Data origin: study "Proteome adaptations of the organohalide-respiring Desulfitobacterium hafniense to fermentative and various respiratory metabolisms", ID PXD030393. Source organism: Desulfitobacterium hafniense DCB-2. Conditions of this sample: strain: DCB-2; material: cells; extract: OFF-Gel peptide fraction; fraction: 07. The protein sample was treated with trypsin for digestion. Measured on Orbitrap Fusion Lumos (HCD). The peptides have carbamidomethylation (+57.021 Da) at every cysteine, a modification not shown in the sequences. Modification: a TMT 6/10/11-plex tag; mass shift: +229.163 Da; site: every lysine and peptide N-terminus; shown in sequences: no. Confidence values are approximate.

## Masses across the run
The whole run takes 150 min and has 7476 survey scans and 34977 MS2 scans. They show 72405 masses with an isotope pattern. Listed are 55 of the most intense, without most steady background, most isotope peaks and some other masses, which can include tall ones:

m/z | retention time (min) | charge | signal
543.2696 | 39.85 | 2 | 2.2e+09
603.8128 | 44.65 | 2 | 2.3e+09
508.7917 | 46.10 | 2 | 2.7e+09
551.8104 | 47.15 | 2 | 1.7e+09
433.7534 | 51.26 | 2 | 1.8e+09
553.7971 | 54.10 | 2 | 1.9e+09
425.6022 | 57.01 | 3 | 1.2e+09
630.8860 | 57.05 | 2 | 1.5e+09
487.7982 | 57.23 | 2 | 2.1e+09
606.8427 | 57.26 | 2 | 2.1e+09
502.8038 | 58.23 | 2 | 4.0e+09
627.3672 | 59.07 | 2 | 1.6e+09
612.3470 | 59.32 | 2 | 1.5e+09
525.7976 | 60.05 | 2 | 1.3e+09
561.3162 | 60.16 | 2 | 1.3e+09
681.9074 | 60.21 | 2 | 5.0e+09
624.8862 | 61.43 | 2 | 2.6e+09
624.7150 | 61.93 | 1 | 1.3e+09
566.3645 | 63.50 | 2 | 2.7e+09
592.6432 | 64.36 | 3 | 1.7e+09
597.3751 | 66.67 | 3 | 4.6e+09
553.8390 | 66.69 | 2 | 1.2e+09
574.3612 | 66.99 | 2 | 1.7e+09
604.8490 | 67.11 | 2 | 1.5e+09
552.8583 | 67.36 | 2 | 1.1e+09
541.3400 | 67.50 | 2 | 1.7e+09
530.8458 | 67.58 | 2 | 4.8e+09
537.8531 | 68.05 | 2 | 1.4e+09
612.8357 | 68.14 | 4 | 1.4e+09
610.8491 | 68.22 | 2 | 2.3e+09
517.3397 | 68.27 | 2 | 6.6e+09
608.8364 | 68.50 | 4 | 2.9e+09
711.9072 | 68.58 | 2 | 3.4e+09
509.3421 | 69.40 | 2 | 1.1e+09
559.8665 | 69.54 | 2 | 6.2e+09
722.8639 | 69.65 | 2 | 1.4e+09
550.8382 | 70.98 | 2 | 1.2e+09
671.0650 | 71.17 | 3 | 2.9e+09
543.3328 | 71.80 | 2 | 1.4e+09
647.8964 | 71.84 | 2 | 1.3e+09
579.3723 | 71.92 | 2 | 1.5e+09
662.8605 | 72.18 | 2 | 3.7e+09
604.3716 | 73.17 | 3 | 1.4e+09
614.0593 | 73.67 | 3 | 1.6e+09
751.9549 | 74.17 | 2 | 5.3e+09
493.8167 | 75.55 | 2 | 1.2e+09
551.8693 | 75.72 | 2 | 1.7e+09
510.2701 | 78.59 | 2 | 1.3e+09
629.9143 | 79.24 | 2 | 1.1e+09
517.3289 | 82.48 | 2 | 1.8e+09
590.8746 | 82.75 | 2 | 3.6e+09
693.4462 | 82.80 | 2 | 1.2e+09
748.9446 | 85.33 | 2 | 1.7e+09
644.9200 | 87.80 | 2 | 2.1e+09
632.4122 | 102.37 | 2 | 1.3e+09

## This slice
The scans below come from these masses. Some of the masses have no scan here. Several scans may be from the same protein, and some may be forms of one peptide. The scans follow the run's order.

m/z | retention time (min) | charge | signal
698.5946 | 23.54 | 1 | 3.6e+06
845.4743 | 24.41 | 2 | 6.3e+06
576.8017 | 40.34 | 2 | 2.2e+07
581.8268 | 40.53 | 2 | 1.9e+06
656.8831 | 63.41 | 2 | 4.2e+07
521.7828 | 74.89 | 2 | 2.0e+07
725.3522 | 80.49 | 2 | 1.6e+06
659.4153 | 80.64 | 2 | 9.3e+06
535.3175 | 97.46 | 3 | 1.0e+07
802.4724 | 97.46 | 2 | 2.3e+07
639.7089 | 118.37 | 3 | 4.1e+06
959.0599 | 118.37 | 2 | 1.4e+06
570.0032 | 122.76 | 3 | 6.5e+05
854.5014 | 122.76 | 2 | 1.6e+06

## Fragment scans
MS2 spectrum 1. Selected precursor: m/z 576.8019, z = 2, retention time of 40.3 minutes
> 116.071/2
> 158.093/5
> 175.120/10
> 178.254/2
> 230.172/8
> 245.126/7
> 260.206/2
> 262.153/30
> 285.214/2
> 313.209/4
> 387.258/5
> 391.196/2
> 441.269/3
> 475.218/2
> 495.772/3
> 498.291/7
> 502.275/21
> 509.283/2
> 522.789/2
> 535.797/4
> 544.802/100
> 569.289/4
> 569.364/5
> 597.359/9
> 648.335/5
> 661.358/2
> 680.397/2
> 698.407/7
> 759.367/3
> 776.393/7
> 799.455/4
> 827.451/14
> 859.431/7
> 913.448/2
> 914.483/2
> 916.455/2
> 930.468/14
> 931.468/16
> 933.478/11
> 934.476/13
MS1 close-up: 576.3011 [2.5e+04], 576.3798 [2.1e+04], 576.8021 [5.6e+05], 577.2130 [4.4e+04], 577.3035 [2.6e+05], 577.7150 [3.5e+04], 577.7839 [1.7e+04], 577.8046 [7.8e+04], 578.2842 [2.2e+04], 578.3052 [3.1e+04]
Peaks accounted for: 175.120 y1+ +R, 262.153 y2+ +S, 391.196 y3+ +E, 648.335 y6+ +GVT, 776.393 y7+ +Q, 661.358 b4+, 158.093 y1-NH3+, 245.126 y2-NH3+, 475.218 y4-NH3+, 759.367 y7-NH3+, 441.269 b2-CH4SO+, 498.291 b3-CH4SO+, 597.359 b4-CH4SO+, 698.407 b5-CH4SO+, 827.451 b6-CH4SO+, 914.483 b7-CH4SO+, 544.802 precursor-CH4SO++, 230.172 cleaved tag
Possible identities:
* M[Oxidation]QGVTESR (0.99)
Protein: Bcr/CflA family efflux transporter (Dhaf_2281, B8FSV1)

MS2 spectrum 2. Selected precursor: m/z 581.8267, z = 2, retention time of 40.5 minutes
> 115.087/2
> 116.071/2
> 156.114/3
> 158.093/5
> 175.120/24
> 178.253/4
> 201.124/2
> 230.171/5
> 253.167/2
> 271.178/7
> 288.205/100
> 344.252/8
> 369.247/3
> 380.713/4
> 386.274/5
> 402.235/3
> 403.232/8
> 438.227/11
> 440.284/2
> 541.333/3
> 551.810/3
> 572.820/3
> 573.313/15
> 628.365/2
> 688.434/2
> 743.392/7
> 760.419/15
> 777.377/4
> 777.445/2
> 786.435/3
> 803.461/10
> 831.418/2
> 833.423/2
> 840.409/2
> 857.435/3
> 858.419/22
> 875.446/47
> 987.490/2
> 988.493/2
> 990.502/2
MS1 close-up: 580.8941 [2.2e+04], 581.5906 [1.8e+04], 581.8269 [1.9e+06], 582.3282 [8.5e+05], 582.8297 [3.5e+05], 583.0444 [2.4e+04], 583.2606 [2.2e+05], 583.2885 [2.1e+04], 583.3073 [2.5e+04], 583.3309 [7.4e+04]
Peaks accounted for: 175.120 y1+ +R, 288.205 y2+ +L, 403.232 y3+ +D, 777.377 y7+, 386.274 b1+ +R, 760.419 b5+, 380.713 b5++, 875.446 b6+ +D, 438.227 b6++, 158.093 y1-NH3+, 271.178 y2-NH3+, 440.284 b2-NH3+, 541.333 b3-NH3+, 628.365 b4-NH3+, 743.392 b5-NH3+, 857.435 b6-H2O+, 858.419 b6-NH3+, 572.820 precursor-H2O++, 573.313 precursor-NH3++, 230.171 cleaved tag
Possible identities:
* RATSDDLR (0.99)
Protein: GntR domain protein (Dhaf_3405, B8FPJ1)

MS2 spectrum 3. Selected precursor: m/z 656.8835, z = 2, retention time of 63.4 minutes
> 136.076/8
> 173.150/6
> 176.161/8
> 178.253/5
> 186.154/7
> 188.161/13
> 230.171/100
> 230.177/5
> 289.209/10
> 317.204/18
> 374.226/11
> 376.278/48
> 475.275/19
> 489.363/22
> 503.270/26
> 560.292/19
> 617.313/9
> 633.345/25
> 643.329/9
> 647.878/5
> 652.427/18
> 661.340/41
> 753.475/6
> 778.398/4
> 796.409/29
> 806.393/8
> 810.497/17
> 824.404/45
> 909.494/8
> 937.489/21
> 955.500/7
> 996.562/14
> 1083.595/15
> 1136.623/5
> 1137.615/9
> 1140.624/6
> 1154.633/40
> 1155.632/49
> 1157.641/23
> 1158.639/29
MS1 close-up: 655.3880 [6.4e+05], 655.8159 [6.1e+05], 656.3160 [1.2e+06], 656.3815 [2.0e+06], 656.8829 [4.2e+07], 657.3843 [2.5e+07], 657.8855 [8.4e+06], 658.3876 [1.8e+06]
Peaks accounted for: 376.278 y1+ +K, 489.363 y2+ +I, 652.427 y3+ +Y, 753.475 y4+ +T, 810.497 y5+ +G, 996.562 y7+ +GE, 317.204 b1+ +S, 374.226 b2+ +G, 503.270 b3+ +E, 560.292 b4+ +G, 661.340 b5+ +T, 824.404 b6+ +Y, 937.489 b7+ +I, 643.329 b5-H2O+, 806.393 b6-H2O+, 289.209 a1+, 475.275 a3+, 633.345 a5+, 796.409 a6+, 909.494 a7+, 647.878 precursor-H2O++, 136.076 immonium Y, 230.171 cleaved tag
Possible identities:
* SGEGTYIK (0.99)
Protein: GntR domain protein (Dhaf_3405, B8FPJ1)

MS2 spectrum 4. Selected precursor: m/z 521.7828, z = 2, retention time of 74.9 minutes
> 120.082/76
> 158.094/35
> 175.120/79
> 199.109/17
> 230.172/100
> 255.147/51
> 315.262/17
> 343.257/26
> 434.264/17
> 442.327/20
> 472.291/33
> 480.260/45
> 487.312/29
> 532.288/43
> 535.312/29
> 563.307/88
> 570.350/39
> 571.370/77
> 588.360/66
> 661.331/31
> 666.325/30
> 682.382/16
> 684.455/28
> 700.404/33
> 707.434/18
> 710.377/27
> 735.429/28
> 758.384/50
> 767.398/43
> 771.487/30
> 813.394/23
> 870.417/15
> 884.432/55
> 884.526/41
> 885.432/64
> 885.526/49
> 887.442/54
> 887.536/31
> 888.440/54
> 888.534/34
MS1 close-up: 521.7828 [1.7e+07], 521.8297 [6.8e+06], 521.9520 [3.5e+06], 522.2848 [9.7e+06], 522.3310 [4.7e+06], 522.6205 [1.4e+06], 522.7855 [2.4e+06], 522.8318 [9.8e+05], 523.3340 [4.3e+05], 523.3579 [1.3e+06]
Peaks accounted for: nothing assigned
Possible identities: no peptide assigned

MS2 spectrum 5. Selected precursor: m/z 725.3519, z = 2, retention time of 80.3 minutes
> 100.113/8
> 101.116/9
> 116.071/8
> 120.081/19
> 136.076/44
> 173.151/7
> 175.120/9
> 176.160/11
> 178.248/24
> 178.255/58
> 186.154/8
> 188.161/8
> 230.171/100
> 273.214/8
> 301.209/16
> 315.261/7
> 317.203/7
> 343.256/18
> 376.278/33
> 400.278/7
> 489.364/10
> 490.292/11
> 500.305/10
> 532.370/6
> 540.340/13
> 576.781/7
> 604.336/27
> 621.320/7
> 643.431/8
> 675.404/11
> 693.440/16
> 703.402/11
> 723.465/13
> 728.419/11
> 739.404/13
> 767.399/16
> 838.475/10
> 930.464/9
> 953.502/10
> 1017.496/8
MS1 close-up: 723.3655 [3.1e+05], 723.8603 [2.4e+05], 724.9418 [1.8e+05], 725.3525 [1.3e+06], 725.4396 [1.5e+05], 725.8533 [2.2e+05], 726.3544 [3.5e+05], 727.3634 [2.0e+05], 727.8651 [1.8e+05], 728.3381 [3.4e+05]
Peaks accounted for: 343.256 b1+ +L, 490.292 b2+ +M[Oxidation], 604.336 b3+ +N, 767.399 b4+ +Y, 930.464 b5+ +Y, 1017.496 b6+ +S, 540.340 b3-CH4SO+, 703.402 b4-CH4SO+, 953.502 b6-CH4SO+, 315.261 a1+, 739.404 a4+, 136.076 immonium Y, 230.171 cleaved tag
Possible identities:
* LM[Oxidation]NYYSSNNV (0.80)
Protein: GntR domain protein (Dhaf_3405, B8FPJ1), if the peptide is right

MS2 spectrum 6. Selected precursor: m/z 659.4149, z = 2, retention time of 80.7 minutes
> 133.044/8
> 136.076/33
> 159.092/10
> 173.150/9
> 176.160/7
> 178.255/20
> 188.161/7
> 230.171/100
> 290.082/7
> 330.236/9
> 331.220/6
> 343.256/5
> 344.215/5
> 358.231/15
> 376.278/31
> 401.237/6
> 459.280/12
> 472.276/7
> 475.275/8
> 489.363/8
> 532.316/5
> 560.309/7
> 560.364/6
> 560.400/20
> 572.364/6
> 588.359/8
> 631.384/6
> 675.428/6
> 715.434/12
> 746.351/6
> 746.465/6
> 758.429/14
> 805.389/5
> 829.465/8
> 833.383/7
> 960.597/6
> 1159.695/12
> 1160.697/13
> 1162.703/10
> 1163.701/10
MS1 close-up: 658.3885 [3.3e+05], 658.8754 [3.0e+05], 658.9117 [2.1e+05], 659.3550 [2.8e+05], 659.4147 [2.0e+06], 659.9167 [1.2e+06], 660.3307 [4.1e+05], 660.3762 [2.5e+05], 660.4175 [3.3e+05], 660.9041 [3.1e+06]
Peaks accounted for: 376.278 y1+ +K, 489.363 y2+ +L, 560.400 y3+ +A, 675.428 y4+ +D, 746.465 y5+ +A, 960.597 y7+ +TI, 358.231 b1+ +Q, 459.280 b2+ +T, 572.364 b3+ +I, 758.429 b5+ +AD, 829.465 b6+ +A, 330.236 a1+, 230.171 cleaved tag
Possible identities:
* QTIADALK (0.99)
Protein: NADH-quinone oxidoreductase subunit H (nuoH, Q24UB9)

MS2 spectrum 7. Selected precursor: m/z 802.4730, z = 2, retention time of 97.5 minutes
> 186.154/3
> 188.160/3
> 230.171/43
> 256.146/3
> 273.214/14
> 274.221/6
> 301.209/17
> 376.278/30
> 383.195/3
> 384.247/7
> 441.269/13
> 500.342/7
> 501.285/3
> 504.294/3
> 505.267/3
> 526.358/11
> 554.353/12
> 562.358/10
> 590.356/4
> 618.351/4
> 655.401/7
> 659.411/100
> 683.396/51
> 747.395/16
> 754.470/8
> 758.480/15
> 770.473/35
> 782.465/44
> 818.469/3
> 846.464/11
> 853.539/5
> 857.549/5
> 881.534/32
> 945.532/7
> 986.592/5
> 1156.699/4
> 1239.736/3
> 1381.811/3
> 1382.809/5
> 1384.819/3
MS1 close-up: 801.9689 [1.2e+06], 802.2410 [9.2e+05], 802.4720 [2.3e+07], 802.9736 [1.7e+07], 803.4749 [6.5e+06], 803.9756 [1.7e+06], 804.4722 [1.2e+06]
Peaks accounted for: 376.278 y1+ +K, 562.358 y2+ +W, 659.411 y3+ +P, 758.480 y4+ +V, 857.549 y5+ +V, 986.592 y6+ +E, 1156.699 y8+ +GI, 301.209 b1+ +A, 505.267 b3+ +M[Oxidation]G, 618.351 b4+ +I, 747.395 b5+ +E, 846.464 b6+ +V, 945.532 b7+ +V, 1239.736 y9-CH4SO+, 384.247 b2-CH4SO+, 441.269 b3-CH4SO+, 554.353 b4-CH4SO+, 683.396 b5-CH4SO+, 782.465 b6-CH4SO+, 881.534 b7-CH4SO+, 273.214 a1+, 590.356 a4+, 818.469 a6+, 770.473 precursor-CH4SO++, 230.171 cleaved tag
Possible identities:
* AM[Oxidation]GIEVVPWK (0.99)
Protein: Thioredoxin-disulfide reductase (Dhaf_2475, B8FU89)

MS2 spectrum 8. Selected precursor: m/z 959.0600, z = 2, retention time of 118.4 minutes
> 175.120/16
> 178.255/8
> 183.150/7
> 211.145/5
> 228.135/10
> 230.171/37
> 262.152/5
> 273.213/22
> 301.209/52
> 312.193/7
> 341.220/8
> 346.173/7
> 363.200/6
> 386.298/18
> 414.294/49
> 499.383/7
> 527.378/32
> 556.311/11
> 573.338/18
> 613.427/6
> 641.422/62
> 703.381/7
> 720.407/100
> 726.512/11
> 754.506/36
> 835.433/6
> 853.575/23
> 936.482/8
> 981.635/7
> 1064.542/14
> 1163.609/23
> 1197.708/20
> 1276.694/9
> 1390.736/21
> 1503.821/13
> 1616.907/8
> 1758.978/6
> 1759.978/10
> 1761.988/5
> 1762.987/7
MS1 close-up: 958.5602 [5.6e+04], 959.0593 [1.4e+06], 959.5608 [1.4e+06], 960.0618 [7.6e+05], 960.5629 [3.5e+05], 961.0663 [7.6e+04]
Peaks accounted for: 175.120 y1+ +R, 262.152 y2+ +S, 363.200 y3+ +T, 573.338 y5+ +PI, 720.407 y6+ +F, 835.433 y7+ +D, 936.482 y8+ +T, 1064.542 y9+ +Q, 1163.609 y10+ +V, 1276.694 y11+ +I, 1390.736 y12+ +N, 1503.821 y13+ +L, 1616.907 y14+ +L, 301.209 b1+ +A, 414.294 b2+ +L, 527.378 b3+ +L, 641.422 b4+ +N, 754.506 b5+ +I, 853.575 b6+ +V, 981.635 b7+ +Q, 1197.708 b9+ +TD, 346.173 y3-NH3+, 556.311 y5-NH3+, 703.381 y6-NH3+, 273.213 a1+, 386.298 a2+, 499.383 a3+, 613.427 a4+, 726.512 a5+, 183.150 internal PI-CO, 211.145 internal PI, 228.135 internal LN, 312.193 internal PIT, 341.220 internal LLN, 230.171 cleaved tag
Possible identities:
* ALLNIVQTDFPITSR (0.99)
Protein: siroheme decarboxylase (Dhaf_3349, B8G2L7)

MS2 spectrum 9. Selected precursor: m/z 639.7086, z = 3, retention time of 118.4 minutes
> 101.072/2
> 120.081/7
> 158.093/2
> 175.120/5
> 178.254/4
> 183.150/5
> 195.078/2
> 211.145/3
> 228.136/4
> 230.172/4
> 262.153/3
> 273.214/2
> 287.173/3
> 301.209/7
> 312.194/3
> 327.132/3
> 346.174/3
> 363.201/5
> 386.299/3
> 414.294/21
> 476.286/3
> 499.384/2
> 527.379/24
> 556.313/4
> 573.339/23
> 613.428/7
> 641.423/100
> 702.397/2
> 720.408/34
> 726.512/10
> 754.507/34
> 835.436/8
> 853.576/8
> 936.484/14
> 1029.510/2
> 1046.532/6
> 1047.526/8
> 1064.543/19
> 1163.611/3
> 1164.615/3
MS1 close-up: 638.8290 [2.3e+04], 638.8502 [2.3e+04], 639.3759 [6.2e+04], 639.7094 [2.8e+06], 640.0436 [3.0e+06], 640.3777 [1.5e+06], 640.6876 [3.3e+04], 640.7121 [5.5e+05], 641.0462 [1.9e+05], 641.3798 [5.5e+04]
The same neutral mass as scan 8, at another charge and at about the same time. Shared peaks include that scan's y2+, y3+, y5+, y6+, y7+, y8+, y9+ and y10+.
Peaks accounted for: 175.120 y1+ +R, 262.153 y2+ +S, 363.201 y3+ +T, 476.286 y4+ +I, 573.339 y5+ +P, 287.173 y5++, 720.408 y6+ +F, 835.436 y7+ +D, 936.484 y8+ +T, 1064.543 y9+ +Q, 1163.611 y10+ +V, 301.209 b1+ +A, 414.294 b2+ +L, 527.379 b3+ +L, 641.423 b4+ +N, 754.507 b5+ +I, 853.576 b6+ +V, 158.093 y1-NH3+, 346.174 y3-NH3+, 556.313 y5-NH3+, 702.397 y6-H2O+, 1046.532 y9-H2O+, 1047.526 y9-NH3+, 273.214 a1+, 386.299 a2+, 499.384 a3+, 613.428 a4+, 726.512 a5+, 183.150 internal PI-CO, 211.145 internal PI, 228.136 internal LN, 312.194 internal PIT, 101.072 immonium Q, 120.081 immonium F, 230.172 cleaved tag, 1164.615 y10+ iso1
Possible identities:
* ALLNIVQTDFPITSR (0.99)
Protein: siroheme decarboxylase (Dhaf_3349, B8G2L7)

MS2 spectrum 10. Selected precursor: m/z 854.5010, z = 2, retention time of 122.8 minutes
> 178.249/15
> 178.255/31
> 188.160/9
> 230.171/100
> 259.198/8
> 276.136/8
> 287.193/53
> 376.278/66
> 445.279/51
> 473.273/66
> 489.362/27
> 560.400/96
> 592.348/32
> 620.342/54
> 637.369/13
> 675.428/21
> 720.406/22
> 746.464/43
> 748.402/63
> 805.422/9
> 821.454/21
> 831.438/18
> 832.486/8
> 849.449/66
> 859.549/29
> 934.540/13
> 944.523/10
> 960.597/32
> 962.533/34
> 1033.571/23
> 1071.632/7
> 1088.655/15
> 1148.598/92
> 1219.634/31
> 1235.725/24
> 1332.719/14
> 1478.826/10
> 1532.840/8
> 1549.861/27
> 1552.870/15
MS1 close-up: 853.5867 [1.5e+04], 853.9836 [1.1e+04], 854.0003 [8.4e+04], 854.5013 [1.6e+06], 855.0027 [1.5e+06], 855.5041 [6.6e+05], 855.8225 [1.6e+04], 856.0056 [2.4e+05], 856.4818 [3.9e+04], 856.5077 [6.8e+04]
Relative to scan 6, this peptide measures about 390.17 Da heavier. The peaks in common include that scan's y1+, y2+, y3+, y4+, y5+ and y7+. Moved by the same mass: scan 6's b1+ to 748.402 (b4+ here), b2+ to 849.449 (b5+ here), b3+ to 962.533 (b6+ here), b5+ to 1148.598 (b8+ here), b6+ to 1219.634 (b9+ here).
Peaks accounted for: 376.278 y1+ +K, 489.362 y2+ +L, 560.400 y3+ +A, 675.428 y4+ +D, 746.464 y5+ +A, 859.549 y6+ +I, 960.597 y7+ +T, 1088.655 y8+ +Q, 1235.725 y9+ +F, 287.193 b1+ +G, 473.273 b2+ +W, 620.342 b3+ +F, 748.402 b4+ +Q, 849.449 b5+ +T, 962.533 b6+ +I, 1033.571 b7+ +A, 1148.598 b8+ +D, 1219.634 b9+ +A, 1332.719 b10+ +L, 1071.632 y8-NH3+, 831.438 b5-H2O+, 944.523 b6-H2O+, 259.198 a1+, 445.279 a2+, 592.348 a3+, 720.406 a4+, 821.454 a5+, 934.540 a6+, 276.136 internal FQ, 230.171 cleaved tag
Possible identities:
* GWFQTIADALK (0.99)
Protein: NADH-quinone oxidoreductase subunit H (nuoH, Q24UB9)

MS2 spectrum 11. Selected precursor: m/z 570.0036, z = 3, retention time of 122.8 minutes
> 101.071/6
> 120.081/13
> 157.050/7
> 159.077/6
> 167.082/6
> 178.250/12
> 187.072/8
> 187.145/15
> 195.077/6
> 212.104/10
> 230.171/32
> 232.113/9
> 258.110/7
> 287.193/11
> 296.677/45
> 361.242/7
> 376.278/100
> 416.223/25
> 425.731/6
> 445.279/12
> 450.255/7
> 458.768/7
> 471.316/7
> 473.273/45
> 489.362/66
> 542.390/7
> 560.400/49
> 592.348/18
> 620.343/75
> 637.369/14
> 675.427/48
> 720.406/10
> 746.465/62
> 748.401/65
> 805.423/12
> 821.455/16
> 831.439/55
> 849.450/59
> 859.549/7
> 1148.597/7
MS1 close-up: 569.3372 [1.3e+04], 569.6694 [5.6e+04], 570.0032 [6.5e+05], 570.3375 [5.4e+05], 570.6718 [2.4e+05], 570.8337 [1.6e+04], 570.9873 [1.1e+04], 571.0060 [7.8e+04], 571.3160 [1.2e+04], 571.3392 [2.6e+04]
Same neutral mass as scan 10, in a different charge state and at about the same time. Recurring here: scan 10's b5+, b8+, y1+, y2+, y3+, y4+, y5+ and y6+.
Peaks accounted for: 376.278 y1+ +K, 489.362 y2+ +L, 560.400 y3+ +A, 675.427 y4+ +D, 746.465 y5+ +A, 859.549 y6+ +I, 287.193 b1+ +G, 473.273 b2+ +W, 620.343 b3+ +F, 748.401 b4+ +Q, 849.450 b5+ +T, 1148.597 b8+ +IAD, 542.390 y3-H2O+, 831.439 b5-H2O+, 445.279 a2+, 592.348 a3+, 720.406 a4+, 821.455 a5+, 159.077 internal AD-CO, 187.072 internal AD, 258.110 internal ADA, 101.071 immonium Q, 120.081 immonium F, 230.171 cleaved tag
Possible identities:
* GWFQTIADALK (0.99)
Protein: NADH-quinone oxidoreductase subunit H (nuoH, Q24UB9)

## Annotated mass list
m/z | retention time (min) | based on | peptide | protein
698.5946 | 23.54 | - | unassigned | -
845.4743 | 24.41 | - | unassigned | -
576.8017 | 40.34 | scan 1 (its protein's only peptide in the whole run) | M[Oxidation]QGVTESR | Bcr/CflA family efflux transporter (B8FSV1) (rests on one peptide)
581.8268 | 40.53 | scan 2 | RATSDDLR | GntR domain protein (B8FPJ1)
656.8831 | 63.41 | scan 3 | SGEGTYIK | GntR domain protein (B8FPJ1)
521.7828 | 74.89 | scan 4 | unassigned | -
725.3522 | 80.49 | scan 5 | LM[Oxidation]NYYSSNNV (uncertain) | GntR domain protein (B8FPJ1), if the peptide is right
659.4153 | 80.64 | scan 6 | QTIADALK | nuoH
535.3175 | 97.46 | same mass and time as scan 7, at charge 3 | AM[Oxidation]GIEVVPWK | Thioredoxin-disulfide reductase (B8FU89)
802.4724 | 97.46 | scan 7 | AM[Oxidation]GIEVVPWK | Thioredoxin-disulfide reductase (B8FU89)
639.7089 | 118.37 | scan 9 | ALLNIVQTDFPITSR | siroheme decarboxylase (B8G2L7)
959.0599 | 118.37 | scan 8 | ALLNIVQTDFPITSR | siroheme decarboxylase (B8G2L7)
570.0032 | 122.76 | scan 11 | GWFQTIADALK | nuoH
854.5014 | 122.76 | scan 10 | GWFQTIADALK | nuoH

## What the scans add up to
- Scans 2 and 3: 2 peptides of GntR domain protein (Dhaf_3405, B8FPJ1). These scans cover residues 68-75 and 118-125 of its 239 residues. Scan 5 may belong here too.
- Scans 6, 10 and 11: 2 peptides of NADH-quinone oxidoreductase subunit H (nuoH, Q24UB9). These scans cover residues 77-87 of its 351 residues.